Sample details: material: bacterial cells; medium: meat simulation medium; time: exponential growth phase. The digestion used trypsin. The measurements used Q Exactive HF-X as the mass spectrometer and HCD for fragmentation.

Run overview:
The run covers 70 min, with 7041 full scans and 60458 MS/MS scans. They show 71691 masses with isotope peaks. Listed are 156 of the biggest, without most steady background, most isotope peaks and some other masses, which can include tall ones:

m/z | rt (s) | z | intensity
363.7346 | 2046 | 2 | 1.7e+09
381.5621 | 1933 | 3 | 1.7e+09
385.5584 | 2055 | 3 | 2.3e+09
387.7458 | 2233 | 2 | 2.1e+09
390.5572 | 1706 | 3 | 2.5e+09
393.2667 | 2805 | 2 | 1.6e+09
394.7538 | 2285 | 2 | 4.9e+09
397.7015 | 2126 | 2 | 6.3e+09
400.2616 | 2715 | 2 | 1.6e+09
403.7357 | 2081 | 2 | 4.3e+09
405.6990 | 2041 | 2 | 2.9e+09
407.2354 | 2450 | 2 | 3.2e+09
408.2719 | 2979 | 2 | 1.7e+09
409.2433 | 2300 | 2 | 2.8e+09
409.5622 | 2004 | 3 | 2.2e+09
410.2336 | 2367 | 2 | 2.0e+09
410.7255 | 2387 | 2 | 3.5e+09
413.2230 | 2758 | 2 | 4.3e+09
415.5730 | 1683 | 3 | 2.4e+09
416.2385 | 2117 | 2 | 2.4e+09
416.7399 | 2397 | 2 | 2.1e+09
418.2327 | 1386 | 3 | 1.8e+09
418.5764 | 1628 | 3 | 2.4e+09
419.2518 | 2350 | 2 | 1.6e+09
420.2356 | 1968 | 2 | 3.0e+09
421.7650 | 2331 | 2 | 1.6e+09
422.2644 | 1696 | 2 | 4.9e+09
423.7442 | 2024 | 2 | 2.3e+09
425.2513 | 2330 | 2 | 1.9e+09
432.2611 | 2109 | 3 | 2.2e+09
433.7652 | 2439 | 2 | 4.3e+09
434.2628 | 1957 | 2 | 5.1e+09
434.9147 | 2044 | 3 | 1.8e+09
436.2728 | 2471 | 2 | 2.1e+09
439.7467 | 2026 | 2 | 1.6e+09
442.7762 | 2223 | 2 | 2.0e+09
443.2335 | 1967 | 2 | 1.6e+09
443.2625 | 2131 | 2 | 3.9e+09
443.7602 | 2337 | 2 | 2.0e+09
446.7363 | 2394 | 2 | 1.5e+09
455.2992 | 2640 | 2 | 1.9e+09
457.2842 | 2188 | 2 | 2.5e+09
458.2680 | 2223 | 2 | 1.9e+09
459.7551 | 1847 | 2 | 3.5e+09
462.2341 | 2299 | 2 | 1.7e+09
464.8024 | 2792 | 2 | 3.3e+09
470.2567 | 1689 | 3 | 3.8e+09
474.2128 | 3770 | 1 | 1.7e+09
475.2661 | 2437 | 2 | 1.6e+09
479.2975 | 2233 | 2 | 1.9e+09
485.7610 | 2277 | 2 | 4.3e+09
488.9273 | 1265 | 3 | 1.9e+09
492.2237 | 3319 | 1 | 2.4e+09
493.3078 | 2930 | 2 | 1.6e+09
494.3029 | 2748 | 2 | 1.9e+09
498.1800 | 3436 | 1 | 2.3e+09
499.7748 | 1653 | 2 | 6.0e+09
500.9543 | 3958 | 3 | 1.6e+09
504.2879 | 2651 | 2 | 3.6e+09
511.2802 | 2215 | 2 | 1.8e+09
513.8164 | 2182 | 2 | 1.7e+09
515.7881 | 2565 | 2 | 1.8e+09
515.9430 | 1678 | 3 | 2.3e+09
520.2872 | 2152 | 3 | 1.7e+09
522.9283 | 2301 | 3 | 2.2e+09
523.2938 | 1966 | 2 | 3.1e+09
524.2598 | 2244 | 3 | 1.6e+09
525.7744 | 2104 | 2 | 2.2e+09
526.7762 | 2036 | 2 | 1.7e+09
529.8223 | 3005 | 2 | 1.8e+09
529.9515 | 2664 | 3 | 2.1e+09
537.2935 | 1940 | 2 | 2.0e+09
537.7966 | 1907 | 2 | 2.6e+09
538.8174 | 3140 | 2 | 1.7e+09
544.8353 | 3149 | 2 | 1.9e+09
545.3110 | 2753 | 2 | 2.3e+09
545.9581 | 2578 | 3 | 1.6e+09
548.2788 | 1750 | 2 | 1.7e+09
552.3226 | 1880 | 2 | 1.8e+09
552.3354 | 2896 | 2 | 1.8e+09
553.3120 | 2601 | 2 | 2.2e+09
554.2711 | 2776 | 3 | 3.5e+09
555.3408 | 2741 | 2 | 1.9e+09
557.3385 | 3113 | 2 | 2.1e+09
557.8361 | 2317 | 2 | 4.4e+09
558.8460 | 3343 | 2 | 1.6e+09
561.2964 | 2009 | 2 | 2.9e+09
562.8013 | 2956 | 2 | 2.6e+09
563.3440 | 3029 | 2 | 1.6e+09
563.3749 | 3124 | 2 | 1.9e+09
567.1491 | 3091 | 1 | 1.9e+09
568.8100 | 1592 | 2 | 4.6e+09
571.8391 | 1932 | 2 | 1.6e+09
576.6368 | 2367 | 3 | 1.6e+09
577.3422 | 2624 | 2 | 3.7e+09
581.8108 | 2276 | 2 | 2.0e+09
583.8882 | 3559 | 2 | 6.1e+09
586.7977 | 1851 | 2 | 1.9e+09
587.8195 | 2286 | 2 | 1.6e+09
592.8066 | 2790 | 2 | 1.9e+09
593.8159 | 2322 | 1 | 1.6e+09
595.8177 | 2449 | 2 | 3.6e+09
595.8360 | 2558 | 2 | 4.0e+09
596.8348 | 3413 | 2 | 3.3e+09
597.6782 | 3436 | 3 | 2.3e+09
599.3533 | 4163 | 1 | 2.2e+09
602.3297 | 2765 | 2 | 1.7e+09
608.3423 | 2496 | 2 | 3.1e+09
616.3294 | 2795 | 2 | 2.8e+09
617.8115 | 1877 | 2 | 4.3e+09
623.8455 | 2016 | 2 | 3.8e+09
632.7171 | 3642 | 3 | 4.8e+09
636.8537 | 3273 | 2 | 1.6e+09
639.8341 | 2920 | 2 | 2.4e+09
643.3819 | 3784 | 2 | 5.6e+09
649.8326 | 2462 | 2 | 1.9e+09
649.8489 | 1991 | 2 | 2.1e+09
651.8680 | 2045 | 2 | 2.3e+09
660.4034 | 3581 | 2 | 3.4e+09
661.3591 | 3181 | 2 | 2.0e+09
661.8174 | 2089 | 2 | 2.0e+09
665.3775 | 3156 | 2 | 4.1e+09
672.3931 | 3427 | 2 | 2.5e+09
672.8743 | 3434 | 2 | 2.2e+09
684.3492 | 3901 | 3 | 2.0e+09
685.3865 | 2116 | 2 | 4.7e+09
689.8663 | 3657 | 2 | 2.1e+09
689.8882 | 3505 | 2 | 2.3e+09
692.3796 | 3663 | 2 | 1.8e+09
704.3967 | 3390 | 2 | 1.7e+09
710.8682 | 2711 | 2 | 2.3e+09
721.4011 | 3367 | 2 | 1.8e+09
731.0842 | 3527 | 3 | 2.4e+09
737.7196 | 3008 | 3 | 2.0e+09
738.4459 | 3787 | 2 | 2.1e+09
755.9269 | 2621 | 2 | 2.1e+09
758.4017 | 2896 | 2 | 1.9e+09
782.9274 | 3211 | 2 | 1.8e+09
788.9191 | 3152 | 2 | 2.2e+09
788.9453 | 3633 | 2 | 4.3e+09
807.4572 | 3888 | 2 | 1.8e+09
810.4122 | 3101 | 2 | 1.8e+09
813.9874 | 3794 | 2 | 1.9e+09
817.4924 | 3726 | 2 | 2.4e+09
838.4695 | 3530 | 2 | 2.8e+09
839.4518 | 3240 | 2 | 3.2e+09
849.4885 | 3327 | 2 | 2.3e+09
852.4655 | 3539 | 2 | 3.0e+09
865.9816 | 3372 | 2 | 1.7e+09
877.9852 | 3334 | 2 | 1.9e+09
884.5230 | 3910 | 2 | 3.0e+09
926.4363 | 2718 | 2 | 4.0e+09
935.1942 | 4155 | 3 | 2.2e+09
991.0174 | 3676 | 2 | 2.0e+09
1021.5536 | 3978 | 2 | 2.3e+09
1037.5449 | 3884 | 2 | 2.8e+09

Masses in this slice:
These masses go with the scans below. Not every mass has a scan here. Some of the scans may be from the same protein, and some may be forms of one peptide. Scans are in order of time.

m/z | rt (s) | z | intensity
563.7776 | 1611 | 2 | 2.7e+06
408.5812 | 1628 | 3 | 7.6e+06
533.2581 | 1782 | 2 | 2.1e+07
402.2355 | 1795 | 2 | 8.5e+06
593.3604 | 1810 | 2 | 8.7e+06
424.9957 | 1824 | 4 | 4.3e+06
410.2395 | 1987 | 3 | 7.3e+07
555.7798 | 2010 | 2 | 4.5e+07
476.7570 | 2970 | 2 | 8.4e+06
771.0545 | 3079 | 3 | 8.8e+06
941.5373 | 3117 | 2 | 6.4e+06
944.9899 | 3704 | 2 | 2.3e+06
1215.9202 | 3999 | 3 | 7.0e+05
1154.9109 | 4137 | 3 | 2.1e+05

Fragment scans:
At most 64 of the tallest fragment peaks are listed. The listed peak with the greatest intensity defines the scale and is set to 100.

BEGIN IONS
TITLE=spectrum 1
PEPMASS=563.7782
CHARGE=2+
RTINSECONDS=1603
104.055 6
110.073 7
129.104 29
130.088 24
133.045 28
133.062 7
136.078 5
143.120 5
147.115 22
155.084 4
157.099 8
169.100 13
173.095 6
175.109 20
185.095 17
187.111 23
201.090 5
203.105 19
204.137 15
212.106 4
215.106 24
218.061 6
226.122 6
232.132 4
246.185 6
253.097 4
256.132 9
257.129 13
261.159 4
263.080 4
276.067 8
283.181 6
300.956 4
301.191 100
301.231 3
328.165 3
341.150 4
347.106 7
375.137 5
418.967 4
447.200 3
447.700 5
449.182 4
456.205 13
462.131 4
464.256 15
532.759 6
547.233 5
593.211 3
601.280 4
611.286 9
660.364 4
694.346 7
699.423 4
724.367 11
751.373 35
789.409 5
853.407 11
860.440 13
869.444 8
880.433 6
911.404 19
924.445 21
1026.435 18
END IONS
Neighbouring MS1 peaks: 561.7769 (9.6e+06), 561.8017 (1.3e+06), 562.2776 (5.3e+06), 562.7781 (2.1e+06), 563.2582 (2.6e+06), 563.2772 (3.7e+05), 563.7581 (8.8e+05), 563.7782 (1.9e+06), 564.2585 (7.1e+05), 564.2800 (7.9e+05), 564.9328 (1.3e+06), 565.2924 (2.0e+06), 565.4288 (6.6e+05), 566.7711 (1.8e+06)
Peak labels:
y1	147.115
y5	611.286
y6	724.367
y7	853.407
y8	924.445
b2	203.105
y1-H2O	129.104
y1-NH3	130.088
y6-CH4SO	660.364
y7-CH4SO	789.409
b2-H2O	185.095
b3-H2O	256.132
a2	175.109
M immonium	104.055
Best match: TTAELTM[Oxidation]SEK - 0.90
Probably mixed in: VDC[Carbamidomethyl]GETYPGK, 2+, precursor 563.26. Ions: y2 204.137, b2 215.106, y3 301.191, b3 375.137, y4 464.256, y6 694.346, y7 751.373, y8 911.404, y9 1026.435

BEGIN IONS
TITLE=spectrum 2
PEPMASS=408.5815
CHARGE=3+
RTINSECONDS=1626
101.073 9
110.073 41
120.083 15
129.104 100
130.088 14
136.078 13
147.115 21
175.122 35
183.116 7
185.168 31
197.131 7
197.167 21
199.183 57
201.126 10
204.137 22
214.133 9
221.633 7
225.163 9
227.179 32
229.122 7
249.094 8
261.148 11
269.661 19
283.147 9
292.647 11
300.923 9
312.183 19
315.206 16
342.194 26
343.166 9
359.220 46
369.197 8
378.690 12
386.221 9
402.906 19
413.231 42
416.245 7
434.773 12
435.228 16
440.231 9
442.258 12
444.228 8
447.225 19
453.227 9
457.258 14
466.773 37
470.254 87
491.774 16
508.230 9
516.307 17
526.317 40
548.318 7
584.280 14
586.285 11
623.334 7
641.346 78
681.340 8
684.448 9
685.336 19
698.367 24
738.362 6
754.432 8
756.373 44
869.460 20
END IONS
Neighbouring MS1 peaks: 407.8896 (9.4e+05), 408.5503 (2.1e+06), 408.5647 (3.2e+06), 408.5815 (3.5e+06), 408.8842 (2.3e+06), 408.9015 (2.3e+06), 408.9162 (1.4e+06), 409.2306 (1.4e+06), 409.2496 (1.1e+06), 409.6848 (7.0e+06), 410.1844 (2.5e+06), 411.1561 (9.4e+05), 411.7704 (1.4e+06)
Peak labels:
y1	147.115
y2	204.137
y4	447.225
y5	584.280
y5^2	292.647
y6	685.336
y6^2	343.166
y7	756.373
y7^2	378.690
y8	869.460
y8^2	435.228
y9^2	491.774
y10^2	548.318
y1-H2O	129.104
y1-NH3	130.088
y7-H2O	738.362
b2-NH3	225.163
precursor-NH3^3	402.906
H immonium	110.073
Best match: KLLIATHNEGK - 0.99
Probably mixed in: RGQQIDLTHR, 3+, precursor 408.56. Ions: y1 175.122, b2 214.133, y2 312.183, b3 342.194, y3 413.231, b4 470.254, y4 526.317, y5 641.346, b6 698.367, y6 754.432

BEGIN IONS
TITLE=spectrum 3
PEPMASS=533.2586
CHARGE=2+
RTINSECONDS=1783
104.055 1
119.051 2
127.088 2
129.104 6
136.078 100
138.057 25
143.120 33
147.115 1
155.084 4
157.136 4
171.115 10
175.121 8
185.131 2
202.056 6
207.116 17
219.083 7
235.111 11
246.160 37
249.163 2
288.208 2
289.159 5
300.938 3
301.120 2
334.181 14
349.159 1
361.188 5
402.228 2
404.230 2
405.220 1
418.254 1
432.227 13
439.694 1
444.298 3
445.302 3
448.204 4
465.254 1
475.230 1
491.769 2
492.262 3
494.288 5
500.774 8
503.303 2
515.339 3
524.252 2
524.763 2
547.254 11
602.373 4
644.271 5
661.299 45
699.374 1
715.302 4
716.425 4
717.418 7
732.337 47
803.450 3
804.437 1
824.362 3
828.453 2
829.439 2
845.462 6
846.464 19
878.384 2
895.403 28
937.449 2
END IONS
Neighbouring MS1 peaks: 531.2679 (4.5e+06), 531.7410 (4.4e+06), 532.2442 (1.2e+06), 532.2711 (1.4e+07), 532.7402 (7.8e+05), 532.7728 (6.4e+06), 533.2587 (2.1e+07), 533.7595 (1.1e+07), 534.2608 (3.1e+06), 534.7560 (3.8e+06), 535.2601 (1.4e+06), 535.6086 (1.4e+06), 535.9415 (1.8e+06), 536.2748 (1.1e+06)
Peak labels:
y1	175.121
y2	246.160
y3	361.188
y4	432.227
y5	547.254
y6	661.299
y7	732.337
y8	895.403
y8^2	448.204
b2	171.115
b3	334.181
b4	405.220
y6-NH3	644.271
y8-NH3	878.384
y8-NH3^2	439.694
a2	143.120
precursor-H2O^2	524.252
internal YA-CO	207.116
internal YA	235.111
internal AND	301.120
internal YAN	349.159
Y immonium	136.078
Best match: GLYANDADAR - 0.99
Probably mixed in: AM[Oxidation]ENSAGVLR, 2+, precursor 532.27. Ions: b2 219.083, y2 288.208, y4 444.298, y5 515.339, y6 602.373, y8 845.462

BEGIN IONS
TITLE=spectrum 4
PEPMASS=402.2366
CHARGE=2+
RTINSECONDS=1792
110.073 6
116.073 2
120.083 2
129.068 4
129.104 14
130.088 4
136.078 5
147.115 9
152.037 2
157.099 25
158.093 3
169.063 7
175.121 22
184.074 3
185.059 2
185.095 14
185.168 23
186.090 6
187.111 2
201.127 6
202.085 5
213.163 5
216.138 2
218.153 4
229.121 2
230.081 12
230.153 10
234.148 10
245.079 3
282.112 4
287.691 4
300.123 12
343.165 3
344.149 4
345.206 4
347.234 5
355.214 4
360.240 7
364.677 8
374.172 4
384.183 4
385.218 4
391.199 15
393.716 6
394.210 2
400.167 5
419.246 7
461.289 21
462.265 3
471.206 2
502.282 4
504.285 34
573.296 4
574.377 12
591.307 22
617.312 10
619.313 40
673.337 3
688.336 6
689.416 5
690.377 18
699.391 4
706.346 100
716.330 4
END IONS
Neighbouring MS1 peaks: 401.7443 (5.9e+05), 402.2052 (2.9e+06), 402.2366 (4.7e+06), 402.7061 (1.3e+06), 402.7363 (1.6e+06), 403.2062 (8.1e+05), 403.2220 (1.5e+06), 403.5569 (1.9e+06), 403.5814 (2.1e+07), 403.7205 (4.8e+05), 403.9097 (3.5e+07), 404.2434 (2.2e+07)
Peak labels:
y1	147.115
y2	234.148
y3	347.234
y4	462.265
y5	591.307
y6	690.377
b2	213.163
y1-H2O	129.104
y1-NH3	130.088
y2-H2O	216.138
y5-H2O	573.296
a2	185.168
Best match: IVEDISK - 0.99

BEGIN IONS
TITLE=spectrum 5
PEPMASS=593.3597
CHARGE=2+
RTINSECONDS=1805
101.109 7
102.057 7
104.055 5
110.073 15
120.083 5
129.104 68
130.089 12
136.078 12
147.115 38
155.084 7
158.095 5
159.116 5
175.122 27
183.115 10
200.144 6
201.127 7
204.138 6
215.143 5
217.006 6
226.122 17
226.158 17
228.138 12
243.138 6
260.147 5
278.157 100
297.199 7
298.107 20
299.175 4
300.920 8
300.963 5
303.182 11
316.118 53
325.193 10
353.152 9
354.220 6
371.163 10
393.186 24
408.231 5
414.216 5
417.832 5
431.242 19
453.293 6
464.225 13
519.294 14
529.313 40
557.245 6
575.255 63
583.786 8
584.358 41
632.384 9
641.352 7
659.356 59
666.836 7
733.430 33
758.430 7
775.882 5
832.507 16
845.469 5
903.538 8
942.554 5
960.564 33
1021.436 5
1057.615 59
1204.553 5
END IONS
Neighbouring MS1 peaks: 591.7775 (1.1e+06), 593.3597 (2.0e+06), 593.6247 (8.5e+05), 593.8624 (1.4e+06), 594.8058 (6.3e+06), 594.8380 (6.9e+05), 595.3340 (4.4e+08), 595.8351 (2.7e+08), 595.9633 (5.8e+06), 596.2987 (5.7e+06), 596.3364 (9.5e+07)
Peak labels:
y1	175.122
y5	519.294
y6	632.384
y7	733.430
y8	832.507
y9	903.538
y10	960.564
y11	1057.615
y11^2	529.313
b2	226.158
b4	354.220
b5	453.293
y1-NH3	158.095
y10-H2O	942.554
a1	101.109
precursor-H2O^2	584.358
internal PGA	226.122
internal PGAV	325.193
Best match: KPGAVTITTAAR - 0.99
Probably mixed in: LNAM[Oxidation]KEDDSVEVQQR, 3+, precursor 593.30. Ions: b2 228.138, b3 299.175, y2 303.182, y3 431.242, y5 659.356, y6 758.430

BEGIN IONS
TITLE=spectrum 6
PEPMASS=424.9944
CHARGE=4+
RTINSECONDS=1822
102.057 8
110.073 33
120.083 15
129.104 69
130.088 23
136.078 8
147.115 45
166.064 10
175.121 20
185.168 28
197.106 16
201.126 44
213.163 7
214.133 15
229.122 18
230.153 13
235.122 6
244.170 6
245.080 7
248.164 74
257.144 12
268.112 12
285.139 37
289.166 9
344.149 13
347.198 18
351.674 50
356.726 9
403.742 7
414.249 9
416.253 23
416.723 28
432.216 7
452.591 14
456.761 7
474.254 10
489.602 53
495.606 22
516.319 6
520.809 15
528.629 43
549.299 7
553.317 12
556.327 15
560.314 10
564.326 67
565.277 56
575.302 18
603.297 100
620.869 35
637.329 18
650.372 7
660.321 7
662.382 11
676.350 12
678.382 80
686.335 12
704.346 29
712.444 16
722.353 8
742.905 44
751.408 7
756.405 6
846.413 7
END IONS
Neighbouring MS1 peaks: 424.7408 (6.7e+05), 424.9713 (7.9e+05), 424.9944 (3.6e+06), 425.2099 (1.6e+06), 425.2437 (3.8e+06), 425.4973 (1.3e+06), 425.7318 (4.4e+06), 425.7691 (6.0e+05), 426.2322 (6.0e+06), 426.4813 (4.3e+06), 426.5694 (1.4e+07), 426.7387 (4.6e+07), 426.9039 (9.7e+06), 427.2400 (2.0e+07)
Peak labels:
y1	175.121
y6	756.405
y7^2	456.761
y8^2	520.809
y9^2	564.326
y10^2	620.869
y10^3	414.249
y11^2	678.382
y11^3	452.591
y12^2	742.905
y12^3	495.606
y13^3	528.629
b2	213.163
y4-H2O^2	257.144
a2	185.168
internal VED	344.149
E immonium	102.057
Best match: IVEDISKRPQVQER - 0.99

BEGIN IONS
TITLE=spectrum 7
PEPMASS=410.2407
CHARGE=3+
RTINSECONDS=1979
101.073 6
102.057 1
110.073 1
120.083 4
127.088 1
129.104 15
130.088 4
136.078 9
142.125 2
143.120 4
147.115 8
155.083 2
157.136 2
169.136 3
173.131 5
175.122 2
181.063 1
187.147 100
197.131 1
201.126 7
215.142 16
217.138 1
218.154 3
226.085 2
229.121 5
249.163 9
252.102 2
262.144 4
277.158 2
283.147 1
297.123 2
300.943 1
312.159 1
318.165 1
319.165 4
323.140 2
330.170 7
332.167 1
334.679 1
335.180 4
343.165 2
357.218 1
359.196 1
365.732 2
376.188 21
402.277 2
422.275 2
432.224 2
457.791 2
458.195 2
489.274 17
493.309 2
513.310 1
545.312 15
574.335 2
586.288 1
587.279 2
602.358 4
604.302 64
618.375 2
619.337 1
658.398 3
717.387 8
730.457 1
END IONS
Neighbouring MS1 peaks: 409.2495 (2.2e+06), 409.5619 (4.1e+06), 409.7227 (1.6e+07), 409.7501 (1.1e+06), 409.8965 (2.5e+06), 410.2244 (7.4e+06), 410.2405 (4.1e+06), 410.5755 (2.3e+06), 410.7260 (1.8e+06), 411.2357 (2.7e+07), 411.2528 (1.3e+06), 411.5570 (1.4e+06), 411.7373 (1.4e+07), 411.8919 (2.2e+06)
Peak labels:
y1	147.115
y2	218.154
y4	402.277
y6	602.358
y7	730.457
y7^2	365.732
y8^2	422.275
y9^2	457.791
y10^2	493.309
y1-H2O	129.104
y1-NH3	130.088
y2-NH3	201.126
y5-H2O	513.310
y7-NH3^2	357.218
b2-H2O	226.085
b3-H2O	297.123
a1	102.057
Best match: ENAALKAEAIAK - 0.90
Probably mixed in: TLDIGGDK, 2+, precursor 409.72. Ions: b2 215.142, y2 262.144, y3 319.165, b3 330.170, y4 376.188, y5 489.274, y6 604.302, y7 717.387

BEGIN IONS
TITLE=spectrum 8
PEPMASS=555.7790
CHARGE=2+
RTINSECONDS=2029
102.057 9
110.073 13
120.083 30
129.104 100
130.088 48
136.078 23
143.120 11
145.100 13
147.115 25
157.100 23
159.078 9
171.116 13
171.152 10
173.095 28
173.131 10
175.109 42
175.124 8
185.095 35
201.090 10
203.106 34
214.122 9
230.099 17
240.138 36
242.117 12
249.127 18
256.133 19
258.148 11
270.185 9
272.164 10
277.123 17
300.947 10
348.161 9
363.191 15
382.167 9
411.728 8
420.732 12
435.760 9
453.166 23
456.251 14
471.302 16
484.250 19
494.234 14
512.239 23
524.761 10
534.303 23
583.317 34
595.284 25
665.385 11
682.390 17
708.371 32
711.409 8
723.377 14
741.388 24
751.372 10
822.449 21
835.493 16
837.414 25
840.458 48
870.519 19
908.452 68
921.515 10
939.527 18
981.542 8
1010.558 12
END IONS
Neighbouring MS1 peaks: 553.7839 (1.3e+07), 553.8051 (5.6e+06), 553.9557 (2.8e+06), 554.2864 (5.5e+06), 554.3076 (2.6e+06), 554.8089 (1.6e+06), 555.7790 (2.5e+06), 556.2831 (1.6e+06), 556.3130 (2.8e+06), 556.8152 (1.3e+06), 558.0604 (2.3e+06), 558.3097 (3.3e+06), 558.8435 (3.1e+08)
Against scan 1, the neutral mass is about 16.00 Da lighter. Shared peaks include that scan's b2 and y1. Shifted by that mass: that scan's y5 to 595.284, y6 to 708.371, y7 to 837.414, y8 to 908.452.
Peak labels:
y1	147.115
y3	363.191
y4	494.234
y5	595.284
y6	708.371
y7	837.414
y8	908.452
b2	203.106
y1-H2O	129.104
y1-NH3	130.088
y2-H2O	258.148
b2-H2O	185.095
b3-H2O	256.133
a2	175.109
E immonium	102.057
Best match: TTAELTMSEK - 0.99

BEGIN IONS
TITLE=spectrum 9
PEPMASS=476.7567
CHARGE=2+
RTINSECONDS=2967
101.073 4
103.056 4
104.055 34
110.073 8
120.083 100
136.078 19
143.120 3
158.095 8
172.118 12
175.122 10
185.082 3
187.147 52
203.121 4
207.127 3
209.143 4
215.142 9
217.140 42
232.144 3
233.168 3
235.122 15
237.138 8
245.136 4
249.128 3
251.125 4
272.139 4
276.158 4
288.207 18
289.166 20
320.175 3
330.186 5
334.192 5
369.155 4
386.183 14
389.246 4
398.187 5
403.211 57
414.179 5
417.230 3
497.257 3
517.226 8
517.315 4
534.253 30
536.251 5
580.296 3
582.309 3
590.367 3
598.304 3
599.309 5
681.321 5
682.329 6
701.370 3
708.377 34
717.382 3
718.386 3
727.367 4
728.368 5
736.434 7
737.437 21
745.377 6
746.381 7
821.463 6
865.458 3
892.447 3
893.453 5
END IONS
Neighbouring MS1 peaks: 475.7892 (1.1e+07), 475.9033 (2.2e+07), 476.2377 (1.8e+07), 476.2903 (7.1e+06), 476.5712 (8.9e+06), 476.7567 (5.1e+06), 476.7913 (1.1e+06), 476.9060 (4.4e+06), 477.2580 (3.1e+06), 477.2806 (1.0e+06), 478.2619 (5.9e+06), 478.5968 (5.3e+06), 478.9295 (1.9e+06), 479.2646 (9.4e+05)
Peak labels:
y1	175.122
y2	288.207
y6	708.377
y7	821.463
b2	245.136
b4	403.211
y1-NH3	158.095
a2	217.140
M immonium	104.055
F immonium	120.083
Best match: MIGTFDLR - 0.90
Probably mixed in: YPHVTFFMNGGR, 3+, precursor 475.90. Ions: y2 232.144, y3 289.166, b3 398.187, b4 497.257, y5 534.253, b5 598.304, y6 681.321, b6 745.377, b7 892.447

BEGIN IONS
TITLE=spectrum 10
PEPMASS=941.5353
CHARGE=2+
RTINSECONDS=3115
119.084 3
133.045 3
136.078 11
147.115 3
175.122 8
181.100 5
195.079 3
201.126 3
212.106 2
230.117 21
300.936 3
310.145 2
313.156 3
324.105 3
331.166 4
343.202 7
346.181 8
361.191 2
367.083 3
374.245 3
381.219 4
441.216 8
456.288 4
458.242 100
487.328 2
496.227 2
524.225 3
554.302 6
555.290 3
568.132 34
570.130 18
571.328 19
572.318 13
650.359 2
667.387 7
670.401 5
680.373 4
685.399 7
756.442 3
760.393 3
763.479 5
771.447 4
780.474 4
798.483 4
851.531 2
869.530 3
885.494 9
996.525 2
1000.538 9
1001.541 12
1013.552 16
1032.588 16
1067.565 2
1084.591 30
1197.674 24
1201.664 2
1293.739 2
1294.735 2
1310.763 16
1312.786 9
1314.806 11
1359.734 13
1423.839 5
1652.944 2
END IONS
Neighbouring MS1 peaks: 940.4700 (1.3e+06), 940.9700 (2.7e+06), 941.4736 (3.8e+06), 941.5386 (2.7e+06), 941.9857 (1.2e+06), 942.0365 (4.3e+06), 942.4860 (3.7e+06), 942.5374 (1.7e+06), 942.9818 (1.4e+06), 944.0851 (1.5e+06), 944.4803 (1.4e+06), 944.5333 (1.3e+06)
Peak labels:
y1	175.122
y3	361.191
y4	458.242
y5	571.328
y6	670.401
y7	771.447
y8	885.494
y9	1013.552
y10	1084.591
y11	1197.674
y12	1310.763
y13	1423.839
y15	1652.944
b2	230.117
b3	331.166
b6	685.399
b7	798.483
b8	869.530
y9-NH3	996.525
y10-NH3	1067.565
b2-H2O	212.106
b3-H2O	313.156
b4-H2O	441.216
b5-H2O	554.302
b5-NH3	555.290
b6-H2O	667.387
b7-H2O	780.474
b12-H2O	1293.739
internal TV	201.126
internal TQL	343.202
internal TQLL	456.288
b12-H2O isotope	1294.735
Best match: TQTQLLLAQNTVIPGER - 0.99

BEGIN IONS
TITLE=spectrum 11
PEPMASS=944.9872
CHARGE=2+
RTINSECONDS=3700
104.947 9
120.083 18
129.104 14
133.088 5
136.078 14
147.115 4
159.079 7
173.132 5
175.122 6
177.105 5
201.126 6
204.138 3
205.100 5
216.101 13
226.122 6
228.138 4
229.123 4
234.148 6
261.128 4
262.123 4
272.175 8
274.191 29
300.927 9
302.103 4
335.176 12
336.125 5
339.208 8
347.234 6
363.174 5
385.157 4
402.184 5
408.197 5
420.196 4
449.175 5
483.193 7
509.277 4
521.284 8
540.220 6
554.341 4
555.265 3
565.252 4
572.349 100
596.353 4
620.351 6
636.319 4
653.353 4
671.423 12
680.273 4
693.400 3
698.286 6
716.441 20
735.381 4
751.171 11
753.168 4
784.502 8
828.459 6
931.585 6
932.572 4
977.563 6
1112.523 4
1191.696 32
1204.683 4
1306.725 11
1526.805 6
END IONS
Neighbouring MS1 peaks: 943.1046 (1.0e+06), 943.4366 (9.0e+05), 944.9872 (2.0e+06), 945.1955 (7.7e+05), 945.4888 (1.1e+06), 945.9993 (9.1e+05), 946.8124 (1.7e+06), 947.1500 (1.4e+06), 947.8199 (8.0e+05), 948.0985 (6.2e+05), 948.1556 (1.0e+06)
Peak labels:
y1	147.115
y2	234.148
y3	347.234
y5	572.349
y6	671.423
y7	784.502
y8	931.585
y10	1191.696
y10^2	596.353
y11	1306.725
y13	1526.805
b2	159.079
b3	216.101
b4	363.174
b5	420.196
b7	698.286
y1-H2O	129.104
y5-H2O	554.341
b5-H2O	402.184
b6-H2O	565.252
b7-H2O	680.273
a4	335.176
internal LS-CO	173.132
internal GF-CO	177.105
internal LS	201.126
internal GF	205.100
internal PQ	226.122
internal PY	261.128
internal GFG	262.123
internal GYD	336.125
internal PQL	339.208
internal PYF	408.197
internal FGYD	483.193
internal PYFL	521.284
internal PYFLV	620.351
F immonium	120.083
Y immonium	136.078
Best match: SAGFGYDPYFLVPQLSK - 0.99

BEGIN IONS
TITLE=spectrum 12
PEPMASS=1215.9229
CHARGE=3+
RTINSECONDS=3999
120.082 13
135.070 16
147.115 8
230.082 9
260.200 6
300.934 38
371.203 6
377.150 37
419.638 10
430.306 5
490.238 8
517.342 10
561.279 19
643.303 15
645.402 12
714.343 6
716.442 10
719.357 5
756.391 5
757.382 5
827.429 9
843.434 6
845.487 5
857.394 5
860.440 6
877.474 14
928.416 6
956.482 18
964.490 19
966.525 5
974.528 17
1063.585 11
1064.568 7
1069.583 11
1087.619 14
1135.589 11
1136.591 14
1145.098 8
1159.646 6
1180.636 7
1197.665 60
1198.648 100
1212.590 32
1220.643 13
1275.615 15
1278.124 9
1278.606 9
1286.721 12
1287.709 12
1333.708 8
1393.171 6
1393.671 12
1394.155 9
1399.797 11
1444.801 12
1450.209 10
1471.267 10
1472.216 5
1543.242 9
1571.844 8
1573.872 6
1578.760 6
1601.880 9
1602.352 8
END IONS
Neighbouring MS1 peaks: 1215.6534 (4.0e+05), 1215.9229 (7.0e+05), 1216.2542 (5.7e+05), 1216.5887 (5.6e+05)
Peak labels: no ion series assigned
Best match: no confident match

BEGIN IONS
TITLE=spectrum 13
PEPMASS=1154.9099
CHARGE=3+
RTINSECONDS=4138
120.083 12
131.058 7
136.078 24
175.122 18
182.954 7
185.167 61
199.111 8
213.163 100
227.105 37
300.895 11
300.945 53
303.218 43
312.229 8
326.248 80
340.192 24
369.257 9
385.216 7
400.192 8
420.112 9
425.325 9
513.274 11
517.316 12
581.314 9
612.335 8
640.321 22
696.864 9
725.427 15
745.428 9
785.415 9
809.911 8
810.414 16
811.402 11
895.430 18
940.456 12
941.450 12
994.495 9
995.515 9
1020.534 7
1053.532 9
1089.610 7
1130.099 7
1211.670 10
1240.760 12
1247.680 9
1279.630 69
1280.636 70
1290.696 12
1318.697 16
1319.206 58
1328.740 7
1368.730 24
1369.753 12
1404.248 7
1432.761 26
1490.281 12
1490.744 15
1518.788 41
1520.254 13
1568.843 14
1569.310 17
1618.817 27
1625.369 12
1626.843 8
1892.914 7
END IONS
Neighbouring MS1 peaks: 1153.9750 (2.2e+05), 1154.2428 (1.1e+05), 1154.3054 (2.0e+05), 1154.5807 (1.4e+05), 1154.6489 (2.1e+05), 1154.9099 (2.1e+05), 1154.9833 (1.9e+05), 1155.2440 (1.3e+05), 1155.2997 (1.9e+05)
Peak labels:
y1	175.122
y5	581.314
y7	811.402
y8	940.456
y9	1053.532
y11	1279.630
y11^2	640.321
y12^2	696.864
y14	1618.817
y14^2	809.911
b8	895.430
b9	994.495
b13-H2O	1432.761
internal PEL	340.192
internal GVVI	369.257
F immonium	120.083
Y immonium	136.078
y14^2 isotope	810.414
y11 isotope	1280.636
Best match: ALFEDYGVVIETLNDYPELPEIEETGTTFR with an M+2 precursor - 0.60; or ALFEDYGVVIETLN[Deamidated]DYPELPEIEETGTTFR with an M+1 precursor - 0.30
Deamidation and a 13C precursor both add about 1 Da.

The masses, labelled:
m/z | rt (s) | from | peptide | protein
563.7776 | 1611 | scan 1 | TTAELTM[Oxidation]SEK | rdgB
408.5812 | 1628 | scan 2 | KLLIATHNEGK | rdgB
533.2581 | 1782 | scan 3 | GLYANDADAR | folE
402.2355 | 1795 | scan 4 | IVEDISK | folE
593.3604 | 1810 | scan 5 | KPGAVTITTAAR | folE
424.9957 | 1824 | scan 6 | IVEDISKRPQVQER | folE
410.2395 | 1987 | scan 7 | ENAALKAEAIAK | rdgB
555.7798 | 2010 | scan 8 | TTAELTMSEK | rdgB
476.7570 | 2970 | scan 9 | MIGTFDLR | ynaD
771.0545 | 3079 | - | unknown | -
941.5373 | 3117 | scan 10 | TQTQLLLAQNTVIPGER | ynaD
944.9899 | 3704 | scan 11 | SAGFGYDPYFLVPQLSK | rdgB
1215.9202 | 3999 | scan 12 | unknown | -
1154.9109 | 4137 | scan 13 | ALFEDYGVVIETLNDYPELPEIEETGTTFR with an M+2 precursor (uncertain) | rdgB

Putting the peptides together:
- Scans 1, 2, 7, 8, 11 and 13: 5 peptides of dITP/XTP pyrophosphatase (rdgB, A0A1D2L735). These scans cover residues 3-13, 19-60 and 150-176 of its 202 residues.
- Scans 3, 4, 5 and 6: 4 peptides of GTP cyclohydrolase 1 (folE, A0A1D2KB87). These scans cover residues 108-121 and 157-178 of its 186 residues.
- Scans 9 and 10: 2 peptides of N-acetyltransferase (ynaD, A0A1D2KWN8). These scans cover residues 6-22 and 85-92 of its 186 residues.